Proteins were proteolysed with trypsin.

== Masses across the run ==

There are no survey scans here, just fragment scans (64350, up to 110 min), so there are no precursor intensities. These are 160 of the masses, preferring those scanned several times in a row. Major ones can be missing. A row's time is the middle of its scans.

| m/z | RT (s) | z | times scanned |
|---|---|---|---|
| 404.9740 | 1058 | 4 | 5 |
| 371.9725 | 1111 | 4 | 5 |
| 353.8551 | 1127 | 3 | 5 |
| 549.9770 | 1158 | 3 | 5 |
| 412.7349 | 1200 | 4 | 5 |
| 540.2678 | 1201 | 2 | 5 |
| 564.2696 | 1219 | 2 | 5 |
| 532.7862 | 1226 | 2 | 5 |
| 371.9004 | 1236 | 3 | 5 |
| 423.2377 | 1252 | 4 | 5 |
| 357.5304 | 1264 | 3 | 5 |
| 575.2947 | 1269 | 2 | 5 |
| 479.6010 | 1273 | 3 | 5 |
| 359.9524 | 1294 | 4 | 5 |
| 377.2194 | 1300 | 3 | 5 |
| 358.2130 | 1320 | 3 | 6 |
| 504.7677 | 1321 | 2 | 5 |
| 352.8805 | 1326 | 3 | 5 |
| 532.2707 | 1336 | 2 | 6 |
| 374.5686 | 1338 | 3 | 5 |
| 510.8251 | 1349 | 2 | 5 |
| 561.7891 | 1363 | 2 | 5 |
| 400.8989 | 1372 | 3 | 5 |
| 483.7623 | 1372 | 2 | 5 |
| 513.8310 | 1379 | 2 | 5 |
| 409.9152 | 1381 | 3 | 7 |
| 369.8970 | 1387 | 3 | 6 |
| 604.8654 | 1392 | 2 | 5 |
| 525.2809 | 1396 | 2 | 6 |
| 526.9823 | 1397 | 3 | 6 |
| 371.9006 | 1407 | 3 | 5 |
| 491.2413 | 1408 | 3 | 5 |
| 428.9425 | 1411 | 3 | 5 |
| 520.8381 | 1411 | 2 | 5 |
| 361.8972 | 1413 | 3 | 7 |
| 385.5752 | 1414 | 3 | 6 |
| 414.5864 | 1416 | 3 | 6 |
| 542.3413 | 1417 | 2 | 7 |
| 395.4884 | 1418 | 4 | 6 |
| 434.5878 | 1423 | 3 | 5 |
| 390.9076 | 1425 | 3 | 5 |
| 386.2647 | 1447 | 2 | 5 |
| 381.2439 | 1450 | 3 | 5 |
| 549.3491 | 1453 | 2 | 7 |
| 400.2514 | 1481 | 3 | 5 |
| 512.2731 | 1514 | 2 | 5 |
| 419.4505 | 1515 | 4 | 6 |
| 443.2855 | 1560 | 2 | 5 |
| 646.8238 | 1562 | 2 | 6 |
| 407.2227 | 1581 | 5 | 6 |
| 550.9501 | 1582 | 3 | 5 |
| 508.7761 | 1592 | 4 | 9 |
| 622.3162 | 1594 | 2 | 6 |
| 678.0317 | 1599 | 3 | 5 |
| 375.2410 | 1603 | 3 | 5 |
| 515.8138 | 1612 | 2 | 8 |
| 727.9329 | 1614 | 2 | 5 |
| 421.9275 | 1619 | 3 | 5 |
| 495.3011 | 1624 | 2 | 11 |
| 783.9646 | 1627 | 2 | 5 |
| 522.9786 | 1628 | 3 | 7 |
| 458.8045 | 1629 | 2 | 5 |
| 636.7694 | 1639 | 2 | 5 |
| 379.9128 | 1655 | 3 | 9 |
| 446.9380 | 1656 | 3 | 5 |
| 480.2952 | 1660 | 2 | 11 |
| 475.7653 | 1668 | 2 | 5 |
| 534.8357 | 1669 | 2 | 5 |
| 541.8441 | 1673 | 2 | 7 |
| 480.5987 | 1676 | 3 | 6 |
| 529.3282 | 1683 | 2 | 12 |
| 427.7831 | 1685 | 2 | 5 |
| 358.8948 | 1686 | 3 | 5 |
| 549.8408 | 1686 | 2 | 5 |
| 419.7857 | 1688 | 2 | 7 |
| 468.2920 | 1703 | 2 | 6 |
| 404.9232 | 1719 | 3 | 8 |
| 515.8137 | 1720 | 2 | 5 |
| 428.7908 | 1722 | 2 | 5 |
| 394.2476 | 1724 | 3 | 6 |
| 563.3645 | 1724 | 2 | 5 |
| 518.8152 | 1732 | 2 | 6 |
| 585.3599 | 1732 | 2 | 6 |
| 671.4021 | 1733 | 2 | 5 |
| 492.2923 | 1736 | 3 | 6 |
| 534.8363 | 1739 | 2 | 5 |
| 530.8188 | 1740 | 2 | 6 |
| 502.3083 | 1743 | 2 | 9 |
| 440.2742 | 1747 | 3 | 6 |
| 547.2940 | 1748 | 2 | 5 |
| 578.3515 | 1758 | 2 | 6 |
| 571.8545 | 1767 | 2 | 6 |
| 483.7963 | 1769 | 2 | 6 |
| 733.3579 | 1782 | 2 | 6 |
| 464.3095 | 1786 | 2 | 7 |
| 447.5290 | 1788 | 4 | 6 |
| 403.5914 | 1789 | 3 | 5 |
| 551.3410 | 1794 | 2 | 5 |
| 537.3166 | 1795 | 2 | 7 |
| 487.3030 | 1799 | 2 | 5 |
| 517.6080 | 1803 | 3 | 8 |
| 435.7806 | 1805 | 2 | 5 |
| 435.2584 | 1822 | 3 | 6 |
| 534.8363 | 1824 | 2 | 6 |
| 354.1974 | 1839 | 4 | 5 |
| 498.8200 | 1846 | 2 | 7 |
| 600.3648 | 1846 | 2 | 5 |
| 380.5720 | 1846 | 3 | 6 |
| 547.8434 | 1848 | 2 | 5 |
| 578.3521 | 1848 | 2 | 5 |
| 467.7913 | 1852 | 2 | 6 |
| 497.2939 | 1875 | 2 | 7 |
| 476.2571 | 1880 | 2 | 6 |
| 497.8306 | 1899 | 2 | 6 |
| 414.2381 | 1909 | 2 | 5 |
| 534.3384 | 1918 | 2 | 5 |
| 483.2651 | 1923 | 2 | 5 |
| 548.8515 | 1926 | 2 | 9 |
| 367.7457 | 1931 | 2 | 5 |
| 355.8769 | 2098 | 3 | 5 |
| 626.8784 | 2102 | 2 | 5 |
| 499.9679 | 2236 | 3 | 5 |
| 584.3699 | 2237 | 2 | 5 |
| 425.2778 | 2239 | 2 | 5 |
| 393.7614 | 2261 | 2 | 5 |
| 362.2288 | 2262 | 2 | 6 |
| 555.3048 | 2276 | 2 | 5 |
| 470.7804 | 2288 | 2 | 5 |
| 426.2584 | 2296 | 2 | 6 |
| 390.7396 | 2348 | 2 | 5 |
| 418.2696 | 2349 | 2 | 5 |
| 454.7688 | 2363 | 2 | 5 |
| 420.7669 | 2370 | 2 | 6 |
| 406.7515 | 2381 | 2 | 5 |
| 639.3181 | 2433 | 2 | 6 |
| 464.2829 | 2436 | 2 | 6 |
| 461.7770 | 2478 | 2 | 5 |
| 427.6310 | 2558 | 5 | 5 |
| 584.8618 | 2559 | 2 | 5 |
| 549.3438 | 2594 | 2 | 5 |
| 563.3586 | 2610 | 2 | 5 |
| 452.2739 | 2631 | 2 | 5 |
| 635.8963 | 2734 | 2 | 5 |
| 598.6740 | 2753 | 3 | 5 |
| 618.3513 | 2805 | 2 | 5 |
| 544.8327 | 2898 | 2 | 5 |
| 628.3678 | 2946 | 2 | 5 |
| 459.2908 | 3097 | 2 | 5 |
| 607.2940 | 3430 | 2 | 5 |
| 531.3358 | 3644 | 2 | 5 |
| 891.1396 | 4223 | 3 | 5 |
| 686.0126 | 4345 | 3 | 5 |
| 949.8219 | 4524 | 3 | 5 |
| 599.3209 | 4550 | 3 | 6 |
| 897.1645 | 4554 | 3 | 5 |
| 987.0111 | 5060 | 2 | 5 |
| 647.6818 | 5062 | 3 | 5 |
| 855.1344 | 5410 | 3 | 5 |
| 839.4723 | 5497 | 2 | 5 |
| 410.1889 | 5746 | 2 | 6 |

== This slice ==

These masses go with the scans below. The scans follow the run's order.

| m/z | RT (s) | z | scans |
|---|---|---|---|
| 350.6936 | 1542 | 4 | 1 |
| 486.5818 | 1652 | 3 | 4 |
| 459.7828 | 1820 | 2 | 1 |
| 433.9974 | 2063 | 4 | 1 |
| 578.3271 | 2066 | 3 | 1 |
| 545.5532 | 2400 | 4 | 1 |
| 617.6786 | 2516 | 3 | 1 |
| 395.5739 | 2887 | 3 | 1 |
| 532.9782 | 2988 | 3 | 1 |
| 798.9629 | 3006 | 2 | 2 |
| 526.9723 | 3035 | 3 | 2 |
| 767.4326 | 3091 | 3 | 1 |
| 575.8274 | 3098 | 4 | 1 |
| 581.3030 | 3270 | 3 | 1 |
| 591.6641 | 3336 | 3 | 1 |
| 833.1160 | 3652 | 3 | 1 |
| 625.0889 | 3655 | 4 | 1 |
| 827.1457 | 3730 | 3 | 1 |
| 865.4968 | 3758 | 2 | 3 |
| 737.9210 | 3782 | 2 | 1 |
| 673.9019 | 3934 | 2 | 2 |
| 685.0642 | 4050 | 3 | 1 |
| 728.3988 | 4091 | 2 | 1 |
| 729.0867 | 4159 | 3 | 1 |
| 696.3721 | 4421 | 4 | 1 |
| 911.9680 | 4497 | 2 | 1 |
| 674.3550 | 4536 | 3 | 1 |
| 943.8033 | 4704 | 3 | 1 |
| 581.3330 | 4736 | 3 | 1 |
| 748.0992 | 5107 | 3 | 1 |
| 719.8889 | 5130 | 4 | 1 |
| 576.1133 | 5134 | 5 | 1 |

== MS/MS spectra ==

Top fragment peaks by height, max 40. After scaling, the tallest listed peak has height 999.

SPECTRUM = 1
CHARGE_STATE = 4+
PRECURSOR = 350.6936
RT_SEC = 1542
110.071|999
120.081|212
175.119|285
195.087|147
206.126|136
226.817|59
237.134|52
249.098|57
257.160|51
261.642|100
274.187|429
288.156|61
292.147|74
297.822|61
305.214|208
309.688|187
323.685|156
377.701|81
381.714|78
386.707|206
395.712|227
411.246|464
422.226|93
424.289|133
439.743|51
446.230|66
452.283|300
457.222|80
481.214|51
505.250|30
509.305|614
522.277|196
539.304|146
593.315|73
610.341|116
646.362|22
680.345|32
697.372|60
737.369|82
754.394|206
Peak assignments: 110.071 imm. H | 509.305 b2 | 411.246 y3 | 274.187 y2 | 452.283 b1 | 175.119 y1 | 395.712 b5^2 | 120.081 imm. F | 305.214 intact tag | 754.394 y7 | 386.707 b5-H2O^2 | 522.277 y4-NH3 | 323.685 b3^2 | 195.087 int GH | 539.304 y4 | 206.126 y3^2 | 424.289 a1 | 610.341 y5 | 261.642 y4-NH3^2 | 422.226 b6-H2O^2 | 737.369 y7-NH3 | 377.701 y7^2 | 593.315 y5-NH3 | 446.230 y8^2 | 297.822 y8^3 | 697.372 y6 | 237.134 int HV | 257.160 y2-NH3 | 680.345 y6-NH3 | 646.362 b3
Peptide candidates:
1) [TMTpro]-FGHGSAQHVR	99%

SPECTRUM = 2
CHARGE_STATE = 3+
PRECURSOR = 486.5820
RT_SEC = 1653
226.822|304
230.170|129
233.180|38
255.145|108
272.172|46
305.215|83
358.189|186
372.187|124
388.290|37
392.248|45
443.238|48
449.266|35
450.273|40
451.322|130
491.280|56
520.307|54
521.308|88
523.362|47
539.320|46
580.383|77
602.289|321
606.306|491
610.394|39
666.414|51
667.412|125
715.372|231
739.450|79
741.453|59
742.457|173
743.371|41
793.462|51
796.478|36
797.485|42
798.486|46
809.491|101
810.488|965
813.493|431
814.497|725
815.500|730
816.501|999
Peak assignments: 606.306 b3 | 602.289 y5 | 715.372 y6 | 358.189 y6^2 | 372.187 b4^2 | 255.145 y2-NH3 | 305.215 intact tag | 491.280 b2 | 272.172 y2 | 743.371 b4
Peptide candidates:
1) [TMTpro]-GEDHINN[Deamidated]TPR	60%
2) [TMTpro]-GEDHIN[Deamidated]NTPR	35%
The doubt is over which residue is modified.

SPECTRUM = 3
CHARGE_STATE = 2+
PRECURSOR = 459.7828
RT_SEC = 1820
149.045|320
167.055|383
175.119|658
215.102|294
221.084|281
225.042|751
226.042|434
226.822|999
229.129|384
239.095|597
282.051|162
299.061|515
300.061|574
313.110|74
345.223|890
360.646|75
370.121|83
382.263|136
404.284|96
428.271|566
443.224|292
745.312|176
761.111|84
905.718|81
Peak assignments: nothing assigned
Peptide candidates: unassigned

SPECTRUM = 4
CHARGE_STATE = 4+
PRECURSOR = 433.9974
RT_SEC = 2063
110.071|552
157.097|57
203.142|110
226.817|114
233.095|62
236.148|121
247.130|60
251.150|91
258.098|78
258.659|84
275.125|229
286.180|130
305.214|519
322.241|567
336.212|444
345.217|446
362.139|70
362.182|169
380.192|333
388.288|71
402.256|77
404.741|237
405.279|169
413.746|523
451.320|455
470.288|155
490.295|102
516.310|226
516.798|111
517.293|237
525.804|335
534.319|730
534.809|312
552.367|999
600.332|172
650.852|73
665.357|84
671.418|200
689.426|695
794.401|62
Peak assignments: 552.367 y2 | 534.319 b2 | 689.426 y3 | 110.071 imm. H | 413.746 y4^2 | 305.214 intact tag | 451.320 y1 | 345.217 y3^2 | 336.212 y3-H2O^2 | 525.804 y6-H2O^2 | 380.192 int EIH | 534.809 y6^2 | 404.741 y4-H2O^2 | 517.293 b2-NH3 | 275.125 int HH | 516.310 b2-H2O | 671.418 y3-H2O | 600.332 y7^2 | 405.279 a1 | 362.182 int EIH-H2O | 470.288 y5^2 | 251.150 int IH | 665.357 b3 | 650.852 y8^2 | 362.139 int TME | 233.095 int TM | 794.401 b4 | 247.130 int HH-CO
Peptide candidates:
1) [TMTpro]-QTMEIHHTK[TMTpro]	99%

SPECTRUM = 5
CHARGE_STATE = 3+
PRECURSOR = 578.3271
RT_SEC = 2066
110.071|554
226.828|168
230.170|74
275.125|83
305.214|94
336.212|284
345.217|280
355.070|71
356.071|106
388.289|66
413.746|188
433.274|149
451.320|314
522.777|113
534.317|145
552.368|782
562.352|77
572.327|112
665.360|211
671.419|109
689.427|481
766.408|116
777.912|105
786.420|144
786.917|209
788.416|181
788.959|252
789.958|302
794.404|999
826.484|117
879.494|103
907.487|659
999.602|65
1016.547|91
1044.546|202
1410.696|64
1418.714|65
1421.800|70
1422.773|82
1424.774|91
The same neutral mass as scan 4, in a different charge state and at about the same time. Recurring here: that scan's b2, b3, b4, y1, y2, y3, y3^2 and y4^2.
Peak assignments: 794.404 b4 | 552.368 y2 | 907.487 b5 | 110.071 imm. H | 689.427 y3 | 451.320 y1 | 336.212 y3-H2O^2 | 345.217 y3^2 | 665.360 b3 | 1044.546 b6 | 413.746 y4^2 | 433.274 b1 | 534.317 b2 | 826.484 y4 | 766.408 a4 | 522.777 b6^2 | 572.327 precursor-H2O^3 | 671.419 y3-H2O | 879.494 a5 | 305.214 intact tag | 1016.547 a6 | 275.125 int HH
Peptide candidates:
1) [TMTpro]-QTMEIHHTK[TMTpro]	99%

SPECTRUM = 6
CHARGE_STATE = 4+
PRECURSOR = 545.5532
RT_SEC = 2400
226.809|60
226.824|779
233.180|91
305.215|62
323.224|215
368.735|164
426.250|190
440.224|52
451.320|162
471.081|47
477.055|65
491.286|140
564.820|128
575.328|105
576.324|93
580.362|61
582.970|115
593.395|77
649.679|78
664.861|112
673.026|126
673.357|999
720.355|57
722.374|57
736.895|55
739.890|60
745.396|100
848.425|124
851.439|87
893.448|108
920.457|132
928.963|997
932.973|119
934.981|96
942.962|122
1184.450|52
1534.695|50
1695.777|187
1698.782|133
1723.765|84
Peak assignments: nothing assigned
Peptide candidates: unassigned

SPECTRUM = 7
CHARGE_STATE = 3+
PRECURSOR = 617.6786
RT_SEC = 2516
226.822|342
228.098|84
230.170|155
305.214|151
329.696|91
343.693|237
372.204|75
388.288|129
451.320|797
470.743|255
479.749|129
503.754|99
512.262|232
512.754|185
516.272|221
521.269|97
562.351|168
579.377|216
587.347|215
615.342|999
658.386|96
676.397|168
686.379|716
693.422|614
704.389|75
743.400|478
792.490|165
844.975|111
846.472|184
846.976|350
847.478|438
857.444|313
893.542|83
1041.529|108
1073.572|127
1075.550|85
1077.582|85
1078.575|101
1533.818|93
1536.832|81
Peak assignments: 615.342 b4 | 451.320 y1 | 686.379 b5 | 693.422 y3 | 743.400 b6 | 857.444 b7 | 516.272 b3 | 579.377 y2 | 587.347 a4 | 676.397 y3-NH3 | 562.351 y2-NH3 | 792.490 y4 | 305.214 intact tag | 1041.529 b9-H2O | 658.386 a5 | 893.542 y5
Peptide candidates:
1) [TMTpro]-N[Ammonia-loss]GGVAGNTTVNQK[TMTpro]	70%
2) something unlisted	30%

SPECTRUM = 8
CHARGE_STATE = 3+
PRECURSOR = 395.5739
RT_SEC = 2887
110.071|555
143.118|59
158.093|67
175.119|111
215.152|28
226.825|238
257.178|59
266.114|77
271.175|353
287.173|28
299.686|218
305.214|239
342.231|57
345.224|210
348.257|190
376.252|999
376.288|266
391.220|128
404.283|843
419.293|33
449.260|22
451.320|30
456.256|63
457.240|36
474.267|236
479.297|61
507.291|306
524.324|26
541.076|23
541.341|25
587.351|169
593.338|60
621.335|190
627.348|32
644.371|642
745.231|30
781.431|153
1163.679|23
Peak assignments: 404.283 b1 | 644.371 y6 | 110.071 imm. H | 271.175 b2^2 | 376.288 a1 | 305.214 intact tag | 474.267 y4 | 299.686 b3^2 | 345.224 y3 | 587.351 y5 | 781.431 y7 | 391.220 y7^2 | 175.119 y1 | 158.093 y1-NH3 | 456.256 y4-H2O | 457.240 y4-NH3 | 627.348 y6-NH3 | 541.341 b2 | 449.260 b6^2
Peptide candidates:
1) [TMTpro]-VHGLEGLR	99%

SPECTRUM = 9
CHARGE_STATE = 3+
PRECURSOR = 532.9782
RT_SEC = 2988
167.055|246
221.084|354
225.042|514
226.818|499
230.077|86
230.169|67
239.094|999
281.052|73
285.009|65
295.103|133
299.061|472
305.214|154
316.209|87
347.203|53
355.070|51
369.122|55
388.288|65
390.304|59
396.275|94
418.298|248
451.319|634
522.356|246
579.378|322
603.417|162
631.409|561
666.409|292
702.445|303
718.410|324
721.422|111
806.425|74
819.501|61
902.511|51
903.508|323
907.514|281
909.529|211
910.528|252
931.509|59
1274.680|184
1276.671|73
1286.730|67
Peak assignments: 451.319 y1 | 631.409 b3 | 579.378 y3 | 702.445 b4 | 666.409 y4 | 418.298 b1 | 522.356 y2 | 603.417 a3 | 305.214 intact tag | 931.509 b6 | 390.304 a1
Peptide candidates:
1) [TMTpro]-LNVADNSGAK[TMTpro]	99%

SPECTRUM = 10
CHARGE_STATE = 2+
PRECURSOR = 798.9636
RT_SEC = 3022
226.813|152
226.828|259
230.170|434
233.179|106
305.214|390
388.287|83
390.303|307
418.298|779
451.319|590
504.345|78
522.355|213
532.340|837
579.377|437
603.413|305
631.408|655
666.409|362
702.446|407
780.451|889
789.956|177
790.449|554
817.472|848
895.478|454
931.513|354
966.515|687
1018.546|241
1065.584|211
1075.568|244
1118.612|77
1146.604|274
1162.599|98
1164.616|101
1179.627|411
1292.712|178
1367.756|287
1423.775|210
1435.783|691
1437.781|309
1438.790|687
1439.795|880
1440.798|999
The same neutral mass as scan 9, at another charge. The peaks in common include that scan's b1, b3, b4, b6, y1, y2, y3 and y4.
Peak assignments: 780.451 y5 | 817.472 b5 | 532.340 b2 | 418.298 b1 | 966.515 y7 | 631.408 b3 | 451.319 y1 | 790.449 precursor-NH3^2 | 895.478 y6 | 579.377 y3 | 1179.627 y9 | 702.446 b4 | 305.214 intact tag | 666.409 y4 | 931.513 b6 | 390.303 a1 | 603.413 a3 | 1146.604 b9 | 1075.568 b8 | 1018.546 b7 | 522.355 y2 | 1065.584 y8 | 789.956 precursor-H2O^2 | 1162.599 y9-NH3 | 504.345 a2 | 1118.612 a9
Peptide candidates:
1) [TMTpro]-LNVADNSGAK[TMTpro]	99%

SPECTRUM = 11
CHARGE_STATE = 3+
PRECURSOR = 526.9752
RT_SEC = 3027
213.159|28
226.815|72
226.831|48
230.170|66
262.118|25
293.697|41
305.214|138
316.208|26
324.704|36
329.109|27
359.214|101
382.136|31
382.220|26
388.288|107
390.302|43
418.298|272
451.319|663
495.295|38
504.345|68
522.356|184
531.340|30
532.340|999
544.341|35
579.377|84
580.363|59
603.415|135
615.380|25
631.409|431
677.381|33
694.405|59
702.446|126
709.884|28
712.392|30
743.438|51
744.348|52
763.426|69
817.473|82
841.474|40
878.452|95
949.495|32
Against scan 10, this peptide measures about 18.01 Da lighter. Recurring here: scan 10's b1, b2, b3, b4, b5, y1, y2 and y3.
Peak assignments: 532.340 b2 | 451.319 y1 | 631.409 b3 | 418.298 b1 | 522.356 y2 | 305.214 intact tag | 603.415 a3 | 702.446 b4 | 579.377 y3 | 817.473 b5 | 504.345 a2 | 390.302 a1 | 324.704 y4^2
Peptide candidates:
1) [TMTpro]-LNVADNS[Dehydrated]GAK[TMTpro]	80%
2) [TMTpro]-LNVAD[Dehydrated]NSGAK[TMTpro]	5%
The doubt is over which residue is modified.

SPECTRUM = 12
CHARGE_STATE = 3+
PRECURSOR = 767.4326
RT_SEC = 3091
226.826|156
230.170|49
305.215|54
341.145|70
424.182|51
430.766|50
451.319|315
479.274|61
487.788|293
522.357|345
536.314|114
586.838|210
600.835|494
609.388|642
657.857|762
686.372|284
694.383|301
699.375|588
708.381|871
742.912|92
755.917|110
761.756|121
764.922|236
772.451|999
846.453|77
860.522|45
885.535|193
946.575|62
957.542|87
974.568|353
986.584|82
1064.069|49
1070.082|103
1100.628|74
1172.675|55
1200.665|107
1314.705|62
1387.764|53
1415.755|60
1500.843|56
Peak assignments: 772.451 y4 | 708.381 b10^2 | 657.857 b9^2 | 609.388 y3 | 699.375 b10-H2O^2 | 600.835 b8^2 | 974.568 b6 | 522.357 y2 | 451.319 y1 | 487.788 b6^2 | 764.922 b11^2 | 885.535 y5 | 761.756 precursor-NH3^3 | 536.314 b7^2 | 755.917 b11-H2O^2 | 1200.665 b8 | 957.542 b6-NH3 | 986.584 y6 | 846.453 b12^2 | 1100.628 y7 | 341.145 int NPE | 946.575 a6 | 1314.705 b9 | 479.274 b6-NH3^2 | 1415.755 b10 | 1172.675 a8 | 305.215 intact tag | 1387.764 a10 | 430.766 b5^2 | 860.522 b5
Peptide candidates:
1) [TMTpro]-RQAVTNPENTIYSAK[TMTpro]	99%

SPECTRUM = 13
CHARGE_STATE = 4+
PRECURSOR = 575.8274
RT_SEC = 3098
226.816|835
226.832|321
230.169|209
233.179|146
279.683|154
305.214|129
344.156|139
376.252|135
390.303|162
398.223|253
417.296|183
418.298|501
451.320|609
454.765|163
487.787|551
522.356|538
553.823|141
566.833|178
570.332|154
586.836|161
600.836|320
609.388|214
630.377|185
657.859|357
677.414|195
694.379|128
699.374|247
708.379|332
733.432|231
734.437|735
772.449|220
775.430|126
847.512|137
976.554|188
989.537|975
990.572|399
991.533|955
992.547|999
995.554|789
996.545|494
The same neutral mass as scan 12, at another charge and at about the same time. Recurring here: scan 12's b6^2, b8^2, b9^2, b10^2, y1, y2, y3 and y4.
Peak assignments: 451.320 y1 | 487.787 b6^2 | 522.356 y2 | 657.859 b9^2 | 708.379 b10^2 | 600.836 b8^2 | 699.374 b10-H2O^2 | 772.449 y4 | 609.388 y3 | 305.214 intact tag
Peptide candidates:
1) [TMTpro]-RQAVTNPENTIYSAK[TMTpro]	99%

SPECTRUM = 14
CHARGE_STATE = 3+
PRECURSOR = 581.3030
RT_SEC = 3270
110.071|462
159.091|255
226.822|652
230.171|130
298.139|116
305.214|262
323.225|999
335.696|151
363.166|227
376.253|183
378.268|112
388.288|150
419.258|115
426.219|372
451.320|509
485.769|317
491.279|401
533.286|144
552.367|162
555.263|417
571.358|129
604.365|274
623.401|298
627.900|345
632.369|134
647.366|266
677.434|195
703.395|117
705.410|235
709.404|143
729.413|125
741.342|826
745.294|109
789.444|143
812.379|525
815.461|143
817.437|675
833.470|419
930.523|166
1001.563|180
Peak assignments: 741.342 y5 | 817.437 b5 | 812.379 y6 | 110.071 imm. H | 555.263 y4 | 426.219 y3 | 305.214 intact tag | 159.091 imm. W | 1001.563 b7 | 930.523 b6 | 789.444 a5 | 703.395 b4-NH3
Peptide candidates:
1) [TMTpro]-QVSTN[Ammonia-loss]LAWEHNR	40%
2) [TMTpro]-Q[Ammonia-loss]VSTNLAWEHNR	35%
3) something unlisted	25%
The doubt is over which residue is modified.

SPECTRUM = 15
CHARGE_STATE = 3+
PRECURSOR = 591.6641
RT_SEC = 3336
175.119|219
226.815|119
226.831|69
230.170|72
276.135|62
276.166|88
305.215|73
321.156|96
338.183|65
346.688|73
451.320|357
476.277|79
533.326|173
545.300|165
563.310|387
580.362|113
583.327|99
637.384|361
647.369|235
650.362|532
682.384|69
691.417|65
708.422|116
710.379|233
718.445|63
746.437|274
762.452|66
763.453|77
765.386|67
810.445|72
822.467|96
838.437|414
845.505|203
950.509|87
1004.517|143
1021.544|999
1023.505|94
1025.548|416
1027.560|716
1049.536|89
Peak assignments: 838.437 b5 | 563.310 b3 | 637.384 y3 | 451.320 y1 | 710.379 b4 | 545.300 b3-H2O | 708.422 y4 | 580.362 y2 | 822.467 y5 | 476.277 b2 | 305.215 intact tag | 810.445 a5 | 682.384 a4
Peptide candidates:
1) [TMTpro]-NGSFQINAGEK[TMTpro]	99%
Looks chimeric with: [TMTpro]-LDNVVYR [z=2] - 175.119 y1 | 338.183 y2 | 533.326 b2 | 647.369 b3 | 650.362 y5 | 746.437 b4 | 765.386 y6 | 845.505 b5

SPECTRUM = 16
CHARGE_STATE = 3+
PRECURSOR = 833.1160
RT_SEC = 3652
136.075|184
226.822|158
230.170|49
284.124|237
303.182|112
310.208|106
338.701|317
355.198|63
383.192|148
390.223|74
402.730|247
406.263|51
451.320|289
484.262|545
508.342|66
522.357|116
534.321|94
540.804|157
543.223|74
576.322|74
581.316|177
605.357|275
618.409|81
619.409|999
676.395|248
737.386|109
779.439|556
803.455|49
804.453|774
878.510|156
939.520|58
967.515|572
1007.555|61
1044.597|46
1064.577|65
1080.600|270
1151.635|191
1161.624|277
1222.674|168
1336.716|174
Peak assignments: 619.409 y3 | 804.453 b5 | 967.515 b6 | 779.439 y4 | 451.320 y1 | 1161.624 y8 | 605.357 b3 | 1080.600 b7 | 676.395 b4 | 284.124 int PGE | 1151.635 b8 | 136.075 imm. Y | 581.316 y8^2 | 1336.716 b10 | 1222.674 b9 | 878.510 y5 | 383.192 int PGEV | 522.357 y2 | 310.208 y3^2 | 534.321 b2 | 390.223 y4^2 | 543.223 int PGEVC[Carbamidomethyl] | 1064.577 y7 | 1007.555 y6 | 939.520 a6 | 406.263 b1
Peptide candidates:
1) [TMTpro]-TQAAQYIAANPGEVC[Carbamidomethyl]PAK[TMTpro]	99%

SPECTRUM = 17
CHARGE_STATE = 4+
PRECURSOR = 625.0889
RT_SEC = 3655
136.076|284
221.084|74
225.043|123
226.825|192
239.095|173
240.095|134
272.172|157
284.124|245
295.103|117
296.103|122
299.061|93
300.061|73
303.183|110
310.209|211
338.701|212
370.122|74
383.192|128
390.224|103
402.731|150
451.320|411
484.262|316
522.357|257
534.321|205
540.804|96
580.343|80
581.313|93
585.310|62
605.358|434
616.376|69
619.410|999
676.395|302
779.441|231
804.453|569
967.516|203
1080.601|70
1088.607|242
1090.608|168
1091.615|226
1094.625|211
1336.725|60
The same neutral mass as scan 16, in a different charge state and at about the same time. The peaks in common include scan 16's b10, y1, y2, y3, y3^2, y4, y4^2 and y8^2.
Peak assignments: 619.410 y3 | 804.453 b5 | 605.358 b3 | 451.320 y1 | 676.395 b4 | 136.076 imm. Y | 522.357 y2 | 284.124 int PGE | 779.441 y4 | 310.209 y3^2 | 534.321 b2 | 967.516 b6 | 383.192 int PGEV | 390.224 y4^2 | 581.313 y8^2 | 1080.601 b7 | 1336.725 b10
Peptide candidates:
1) [TMTpro]-TQAAQYIAANPGEVC[Carbamidomethyl]PAK[TMTpro]	99%

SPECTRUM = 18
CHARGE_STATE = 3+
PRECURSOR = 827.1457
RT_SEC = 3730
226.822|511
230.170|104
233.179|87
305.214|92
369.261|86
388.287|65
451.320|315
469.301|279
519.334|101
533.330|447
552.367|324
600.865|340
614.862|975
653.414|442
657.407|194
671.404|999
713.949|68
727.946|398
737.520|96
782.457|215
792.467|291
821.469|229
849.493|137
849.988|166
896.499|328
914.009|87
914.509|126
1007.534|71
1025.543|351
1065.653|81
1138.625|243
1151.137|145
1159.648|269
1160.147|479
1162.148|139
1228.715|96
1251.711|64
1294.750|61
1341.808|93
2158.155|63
Peak assignments: 671.404 b6^2 | 614.862 b5^2 | 533.330 b4^2 | 653.414 y3 | 727.946 b7^2 | 1025.543 y6 | 896.499 y5 | 552.367 y2 | 451.320 y1 | 792.467 b8^2 | 469.301 b3^2 | 1138.625 y7 | 821.469 precursor-NH3^3 | 782.457 y4 | 849.988 b9^2+i | 849.493 b9^2 | 914.509 b10^2+i | 737.520 b1 | 1228.715 b5 | 1341.808 b6 | 305.214 intact tag | 914.009 b10^2 | 369.261 b1^2 | 1065.653 b4 | 1007.534 y6-H2O | 1251.711 y8
Peptide candidates:
1) [TMTpro]-K[TMTpro]AEQYLLENETTK[TMTpro]	99%

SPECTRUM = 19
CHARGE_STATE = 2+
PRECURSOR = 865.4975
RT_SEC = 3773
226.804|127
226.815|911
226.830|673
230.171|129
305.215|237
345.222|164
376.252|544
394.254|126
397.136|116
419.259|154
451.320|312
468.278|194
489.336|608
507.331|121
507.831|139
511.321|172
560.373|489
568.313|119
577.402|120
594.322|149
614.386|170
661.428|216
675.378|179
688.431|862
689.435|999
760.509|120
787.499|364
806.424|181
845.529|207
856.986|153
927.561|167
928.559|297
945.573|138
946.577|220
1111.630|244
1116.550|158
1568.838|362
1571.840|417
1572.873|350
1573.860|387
Peak assignments: 1111.630 y10 | 305.215 intact tag | 419.259 b1 | 856.986 precursor-NH3^2
Peptide candidates:
1) [TMTpro]-NSIGQLSNPVQIR	60%
2) something unlisted	40%

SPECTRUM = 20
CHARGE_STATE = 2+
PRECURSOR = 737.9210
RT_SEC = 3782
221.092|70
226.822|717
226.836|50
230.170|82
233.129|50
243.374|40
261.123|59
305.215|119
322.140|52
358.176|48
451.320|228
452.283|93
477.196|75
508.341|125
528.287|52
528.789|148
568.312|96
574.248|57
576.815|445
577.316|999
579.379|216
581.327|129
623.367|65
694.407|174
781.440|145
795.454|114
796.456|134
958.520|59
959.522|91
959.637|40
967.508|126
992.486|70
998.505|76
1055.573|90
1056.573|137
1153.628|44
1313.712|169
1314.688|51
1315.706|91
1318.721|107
Peak assignments: 451.320 y1 | 694.407 b3 | 781.440 b4 | 581.327 b2 | 967.508 b6 | 508.341 y2 | 305.215 intact tag | 452.283 b1 | 623.367 y3
Peptide candidates:
1) [TMTpro]-FEISADGK[TMTpro]	99%

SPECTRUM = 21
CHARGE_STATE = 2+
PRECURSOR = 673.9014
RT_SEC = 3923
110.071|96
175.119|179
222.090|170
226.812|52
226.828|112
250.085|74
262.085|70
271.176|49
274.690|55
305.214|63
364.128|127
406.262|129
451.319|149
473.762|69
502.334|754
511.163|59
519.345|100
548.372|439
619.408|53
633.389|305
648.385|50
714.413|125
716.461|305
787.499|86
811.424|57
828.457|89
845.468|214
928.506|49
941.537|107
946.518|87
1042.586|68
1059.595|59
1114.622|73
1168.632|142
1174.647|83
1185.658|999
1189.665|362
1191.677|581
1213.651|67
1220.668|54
Peak assignments: 502.334 y4 | 633.389 b3 | 845.468 b5 | 175.119 y1 | 406.262 b1 | 714.413 y6 | 941.537 y8 | 519.345 b2 | 828.457 y7 | 946.518 b6 | 305.214 intact tag | 1059.595 b7 | 811.424 y7-NH3 | 928.506 b6-H2O | 271.176 y2-NH3
Peptide candidates:
1) [TMTpro]-TINPDTLIR	99%

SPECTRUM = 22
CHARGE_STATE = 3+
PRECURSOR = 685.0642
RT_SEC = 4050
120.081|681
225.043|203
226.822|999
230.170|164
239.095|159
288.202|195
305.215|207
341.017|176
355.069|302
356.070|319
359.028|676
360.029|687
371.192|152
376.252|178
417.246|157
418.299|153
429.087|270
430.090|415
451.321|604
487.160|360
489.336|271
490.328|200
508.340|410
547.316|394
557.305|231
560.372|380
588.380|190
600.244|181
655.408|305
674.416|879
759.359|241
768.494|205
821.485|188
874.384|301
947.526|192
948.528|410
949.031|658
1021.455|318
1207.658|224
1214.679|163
Peak assignments: 305.215 intact tag | 490.328 b3^2 | 288.202 y2 | 417.246 y3 | 418.299 b1
Peptide candidates:
1) [TMTpro]-LK[TMTpro]EVLGSEGDEIR	90%

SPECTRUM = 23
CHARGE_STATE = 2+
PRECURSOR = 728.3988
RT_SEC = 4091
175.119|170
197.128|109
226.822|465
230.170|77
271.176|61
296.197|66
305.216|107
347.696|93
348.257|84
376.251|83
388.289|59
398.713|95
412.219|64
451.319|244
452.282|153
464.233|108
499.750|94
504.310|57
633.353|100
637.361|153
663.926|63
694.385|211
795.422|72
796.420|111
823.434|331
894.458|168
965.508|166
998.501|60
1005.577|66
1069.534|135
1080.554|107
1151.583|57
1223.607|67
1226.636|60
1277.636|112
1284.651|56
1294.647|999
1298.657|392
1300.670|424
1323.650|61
Peak assignments: 175.119 y1 | 1069.534 b7 | 796.420 b4 | 305.216 intact tag | 1080.554 y9 | 633.353 b3 | 348.257 a1 | 376.251 b1 | 271.176 y2-NH3 | 998.501 b6 | 1151.583 b8-NH3 | 504.310 b2
Peptide candidates:
1) [TMTpro]-AQEYMAAVIR	99%

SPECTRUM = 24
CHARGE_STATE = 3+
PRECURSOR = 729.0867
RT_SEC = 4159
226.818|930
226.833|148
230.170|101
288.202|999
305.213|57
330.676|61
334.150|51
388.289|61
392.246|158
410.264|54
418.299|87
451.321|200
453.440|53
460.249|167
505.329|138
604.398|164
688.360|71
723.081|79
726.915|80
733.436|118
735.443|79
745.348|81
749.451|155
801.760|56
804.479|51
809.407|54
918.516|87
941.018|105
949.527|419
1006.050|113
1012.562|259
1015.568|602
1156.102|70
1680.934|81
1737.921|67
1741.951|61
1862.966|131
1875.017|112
Peak assignments: 288.202 y2 | 949.527 b12^2 | 460.249 y4 | 604.398 b3 | 392.246 b1 | 749.451 b8^2 | 505.329 b2 | 733.436 b4 | 941.018 b12-NH3^2 | 918.516 b6 | 1680.934 y12 | 726.915 y10^2 | 723.081 precursor-H2O^3 | 688.360 y6 | 305.213 intact tag | 804.479 b5
Peptide candidates:
1) [TMTpro]-SIVEANFK[TMTpro]VEGDLR	99%

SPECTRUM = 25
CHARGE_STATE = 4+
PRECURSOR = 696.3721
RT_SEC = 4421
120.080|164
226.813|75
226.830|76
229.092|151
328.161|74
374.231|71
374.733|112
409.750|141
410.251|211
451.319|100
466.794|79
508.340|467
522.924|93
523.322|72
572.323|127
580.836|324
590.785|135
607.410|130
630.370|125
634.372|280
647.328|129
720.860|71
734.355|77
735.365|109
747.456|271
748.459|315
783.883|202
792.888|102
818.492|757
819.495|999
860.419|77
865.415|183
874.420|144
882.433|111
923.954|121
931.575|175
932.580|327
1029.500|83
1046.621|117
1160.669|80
Peak assignments: 508.340 y2 | 783.883 b12-H2O^2 | 865.415 b13-H2O^2 | 120.080 imm. F | 874.420 b13^2 | 590.785 b8^2 | 607.410 y3 | 647.328 b9^2 | 923.954 b14^2 | 792.888 b12^2 | 451.319 y1 | 720.860 b10^2
Peptide candidates:
1) [TMTpro]-TVNDGHDHLFGSYVLSEVGK[TMTpro]	90%

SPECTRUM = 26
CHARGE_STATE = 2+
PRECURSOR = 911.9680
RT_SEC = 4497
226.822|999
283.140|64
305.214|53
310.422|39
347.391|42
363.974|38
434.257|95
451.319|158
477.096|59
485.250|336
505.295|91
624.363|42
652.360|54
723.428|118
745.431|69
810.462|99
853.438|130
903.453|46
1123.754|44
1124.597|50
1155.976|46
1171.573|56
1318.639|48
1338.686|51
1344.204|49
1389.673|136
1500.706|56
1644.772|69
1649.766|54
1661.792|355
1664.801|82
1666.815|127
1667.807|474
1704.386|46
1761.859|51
Peak assignments: 485.250 y3 | 1389.673 y12 | 853.438 b5 | 434.257 b1 | 505.295 b2 | 1171.573 y10 | 652.360 b3 | 305.214 intact tag | 1338.686 b10 | 1124.597 b8 | 1318.639 y11 | 903.453 precursor-NH3^2 | 624.363 a3
Peptide candidates:
1) [TMTpro]-EAFSNVTAVDFYR	99%

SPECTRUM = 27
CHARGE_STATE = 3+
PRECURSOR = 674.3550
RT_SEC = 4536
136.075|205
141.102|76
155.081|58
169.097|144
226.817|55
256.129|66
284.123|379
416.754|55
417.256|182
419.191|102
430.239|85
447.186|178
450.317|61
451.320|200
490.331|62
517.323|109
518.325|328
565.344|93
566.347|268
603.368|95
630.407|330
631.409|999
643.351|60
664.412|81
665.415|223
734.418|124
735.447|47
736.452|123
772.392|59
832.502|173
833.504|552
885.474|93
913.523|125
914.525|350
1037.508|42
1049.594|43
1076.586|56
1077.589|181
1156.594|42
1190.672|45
Peak assignments: 734.418 b5 | 885.474 y8 | 430.239 y4 | 643.351 y6 | 772.392 y7 | 1156.594 y11 | 1037.508 b8
Peptide candidates:
1) [TMTpro]-AGLGMMDGVLENVPSAR	90%
Looks chimeric with: [TMTpro]-GGVIPGEYIPAVDK[TMTpro] [z=3] - 451.320 y1 | 518.325 b3 | 566.347 y2 | 631.409 b4 | 665.415 y3 | 736.452 y4 | 833.504 y5 | 914.525 b7 | 1077.589 b8 | 1190.672 b9

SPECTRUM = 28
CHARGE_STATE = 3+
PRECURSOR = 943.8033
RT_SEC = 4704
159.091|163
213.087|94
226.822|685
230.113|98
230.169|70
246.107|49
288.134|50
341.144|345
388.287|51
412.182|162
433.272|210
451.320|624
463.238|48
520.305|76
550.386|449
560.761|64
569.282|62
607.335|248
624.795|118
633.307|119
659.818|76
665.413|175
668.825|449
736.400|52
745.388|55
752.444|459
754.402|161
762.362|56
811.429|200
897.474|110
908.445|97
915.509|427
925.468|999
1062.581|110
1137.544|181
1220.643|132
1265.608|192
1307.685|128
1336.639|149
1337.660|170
Peak assignments: 925.468 b6 | 451.320 y1 | 752.444 y4 | 550.386 y2 | 915.509 y5 | 341.144 int PDQ | 607.335 b3 | 433.272 b1 | 811.429 b5 | 1265.608 b9 | 1137.544 b8 | 665.413 y3 | 159.091 imm. W | 412.182 int PDQA | 754.402 b4 | 1336.639 b10 | 1220.643 y8 | 1307.685 y9 | 897.474 a6 | 1062.581 y6 | 908.445 b6-NH3 | 213.087 int PD | 520.305 b2 | 736.400 b4-H2O | 246.107 int SGT
Peptide candidates:
1) [TMTpro]-QSSFGNPDQAWSGTFYSDVK[TMTpro]	99%

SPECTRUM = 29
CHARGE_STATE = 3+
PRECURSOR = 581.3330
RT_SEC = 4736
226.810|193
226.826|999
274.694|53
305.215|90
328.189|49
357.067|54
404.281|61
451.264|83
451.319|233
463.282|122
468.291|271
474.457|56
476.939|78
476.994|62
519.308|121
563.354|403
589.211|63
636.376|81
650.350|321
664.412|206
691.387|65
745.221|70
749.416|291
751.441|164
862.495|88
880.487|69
Peak assignments: 650.350 b3 | 749.416 b4 | 468.291 y4 | 664.412 y6 | 751.441 y7 | 519.308 b2 | 305.215 intact tag | 862.495 b5 | 451.264 y4-NH3 | 880.487 y8 | 404.281 b1
Peptide candidates:
1) [TMTpro]-VDMVLESPVPPVR	99%

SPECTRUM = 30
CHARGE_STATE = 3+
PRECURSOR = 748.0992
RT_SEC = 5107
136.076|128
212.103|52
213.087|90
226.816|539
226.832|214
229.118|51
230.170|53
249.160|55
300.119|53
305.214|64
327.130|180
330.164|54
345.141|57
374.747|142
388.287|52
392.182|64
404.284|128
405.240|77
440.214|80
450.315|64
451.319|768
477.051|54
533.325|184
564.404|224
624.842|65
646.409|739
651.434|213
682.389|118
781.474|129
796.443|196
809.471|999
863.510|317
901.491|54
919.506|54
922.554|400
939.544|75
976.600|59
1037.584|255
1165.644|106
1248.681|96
Peak assignments: 809.471 b4 | 451.319 y1 | 646.409 b3 | 922.554 b5 | 863.510 y5 | 1037.584 b6 | 564.404 y2 | 651.434 y3 | 533.325 b2 | 327.130 int DQT-H2O | 374.747 y4^2 | 781.474 a4 | 404.284 b1 | 136.076 imm. Y | 1165.644 b7 | 1248.681 b8-H2O | 213.087 int DP | 305.214 intact tag | 392.182 int YID | 976.600 y6 | 345.141 int DQT | 330.164 int TID | 300.119 int DPS | 229.118 int ID
Peptide candidates:
1) [TMTpro]-VELYIDQTIDPSIK[TMTpro]	99%

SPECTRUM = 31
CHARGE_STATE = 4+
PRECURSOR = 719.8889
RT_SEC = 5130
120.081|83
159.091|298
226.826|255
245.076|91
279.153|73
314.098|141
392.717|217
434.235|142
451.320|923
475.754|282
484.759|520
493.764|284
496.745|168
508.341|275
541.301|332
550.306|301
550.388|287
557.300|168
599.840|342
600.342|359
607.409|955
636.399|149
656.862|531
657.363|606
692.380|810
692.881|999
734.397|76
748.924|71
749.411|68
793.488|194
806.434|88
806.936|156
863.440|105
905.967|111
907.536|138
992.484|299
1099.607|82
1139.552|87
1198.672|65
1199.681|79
Peak assignments: 692.881 b10^2+i | 607.409 y3 | 451.320 y1 | 692.380 b10^2 | 657.363 b9^2+i | 656.862 b9^2 | 484.759 b6-H2O^2 | 600.342 b8^2+i | 599.840 b8^2 | 541.301 b7-H2O^2 | 550.306 b7^2 | 159.091 imm. W | 550.388 y2 | 493.764 b6^2 | 392.717 b4^2 | 793.488 y4 | 557.300 b2 | 806.936 b12^2+i | 434.235 b5-H2O^2 | 907.536 y5 | 905.967 b14-NH3^2 | 245.076 int DE | 806.434 b12^2 | 1099.607 b7 | 1199.681 b8+i | 279.153 b2^2 | 748.924 b11^2 | 1198.672 b8
Peptide candidates:
1) [TMTpro]-DHINTTIVNAIDESAANWGVK[TMTpro]	99%
Looks chimeric with: [TMTpro]-GVDASEEFLSALQGK[TMTpro] [z=3] - 508.341 y2 | 636.399 y3 | 734.397 b5 | 863.440 b6 | 992.484 b7 | 1139.552 b8

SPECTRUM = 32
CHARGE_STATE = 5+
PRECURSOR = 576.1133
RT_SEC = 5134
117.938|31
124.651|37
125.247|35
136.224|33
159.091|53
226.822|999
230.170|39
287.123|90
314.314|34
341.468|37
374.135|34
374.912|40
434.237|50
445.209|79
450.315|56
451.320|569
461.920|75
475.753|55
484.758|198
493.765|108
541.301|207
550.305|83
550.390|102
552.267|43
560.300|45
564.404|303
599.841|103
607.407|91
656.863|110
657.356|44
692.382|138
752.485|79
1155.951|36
The same neutral mass as scan 31, in a different charge state and at about the same time. Shared peaks include scan 31's b6^2, b7^2, b8^2, b9^2, b10^2, y1, y2 and y3.
Peak assignments: 451.320 y1 | 541.301 b7-H2O^2 | 484.758 b6-H2O^2 | 692.382 b10^2 | 656.863 b9^2 | 493.765 b6^2 | 599.841 b8^2 | 550.390 y2 | 607.407 y3 | 550.305 b7^2 | 159.091 imm. W | 434.237 b5-H2O^2
Peptide candidates:
1) [TMTpro]-DHINTTIVNAIDESAANWGVK[TMTpro]	90%

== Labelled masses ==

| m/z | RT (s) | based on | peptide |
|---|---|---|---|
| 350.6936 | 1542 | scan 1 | [TMTpro]-FGHGSAQHVR |
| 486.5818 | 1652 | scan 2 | [TMTpro]-GEDHINN[Deamidated]TPR (site uncertain) |
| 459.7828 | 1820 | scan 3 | unassigned |
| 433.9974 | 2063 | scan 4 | [TMTpro]-QTMEIHHTK[TMTpro] |
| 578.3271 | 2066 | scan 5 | [TMTpro]-QTMEIHHTK[TMTpro] |
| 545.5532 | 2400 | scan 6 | unassigned |
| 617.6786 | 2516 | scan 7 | [TMTpro]-N[Ammonia-loss]GGVAGNTTVNQK[TMTpro] (uncertain) |
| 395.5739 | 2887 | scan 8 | [TMTpro]-VHGLEGLR |
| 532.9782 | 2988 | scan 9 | [TMTpro]-LNVADNSGAK[TMTpro] |
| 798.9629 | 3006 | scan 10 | [TMTpro]-LNVADNSGAK[TMTpro] |
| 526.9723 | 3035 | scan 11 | [TMTpro]-LNVADNS[Dehydrated]GAK[TMTpro] (site uncertain) |
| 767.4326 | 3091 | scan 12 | [TMTpro]-RQAVTNPENTIYSAK[TMTpro] |
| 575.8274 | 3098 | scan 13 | [TMTpro]-RQAVTNPENTIYSAK[TMTpro] |
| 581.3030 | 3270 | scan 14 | [TMTpro]-QVSTN[Ammonia-loss]LAWEHNR (only a guess) |
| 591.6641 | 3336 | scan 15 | [TMTpro]-NGSFQINAGEK[TMTpro] |
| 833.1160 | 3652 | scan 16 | [TMTpro]-TQAAQYIAANPGEVC[Carbamidomethyl]PAK[TMTpro] |
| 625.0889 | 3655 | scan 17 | [TMTpro]-TQAAQYIAANPGEVC[Carbamidomethyl]PAK[TMTpro] |
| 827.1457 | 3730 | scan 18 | [TMTpro]-K[TMTpro]AEQYLLENETTK[TMTpro] |
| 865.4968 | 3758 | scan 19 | [TMTpro]-NSIGQLSNPVQIR (uncertain) |
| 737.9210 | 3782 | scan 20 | [TMTpro]-FEISADGK[TMTpro] |
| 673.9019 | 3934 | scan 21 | [TMTpro]-TINPDTLIR |
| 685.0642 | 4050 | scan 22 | [TMTpro]-LK[TMTpro]EVLGSEGDEIR |
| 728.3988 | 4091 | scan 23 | [TMTpro]-AQEYMAAVIR |
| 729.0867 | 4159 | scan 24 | [TMTpro]-SIVEANFK[TMTpro]VEGDLR |
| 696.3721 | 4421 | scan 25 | [TMTpro]-TVNDGHDHLFGSYVLSEVGK[TMTpro] |
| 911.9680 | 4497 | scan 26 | [TMTpro]-EAFSNVTAVDFYR |
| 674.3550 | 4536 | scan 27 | [TMTpro]-AGLGMMDGVLENVPSAR |
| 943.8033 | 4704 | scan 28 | [TMTpro]-QSSFGNPDQAWSGTFYSDVK[TMTpro] |
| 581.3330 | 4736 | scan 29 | [TMTpro]-VDMVLESPVPPVR |
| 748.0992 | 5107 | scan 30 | [TMTpro]-VELYIDQTIDPSIK[TMTpro] |
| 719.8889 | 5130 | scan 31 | [TMTpro]-DHINTTIVNAIDESAANWGVK[TMTpro] |
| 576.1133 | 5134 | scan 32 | [TMTpro]-DHINTTIVNAIDESAANWGVK[TMTpro] |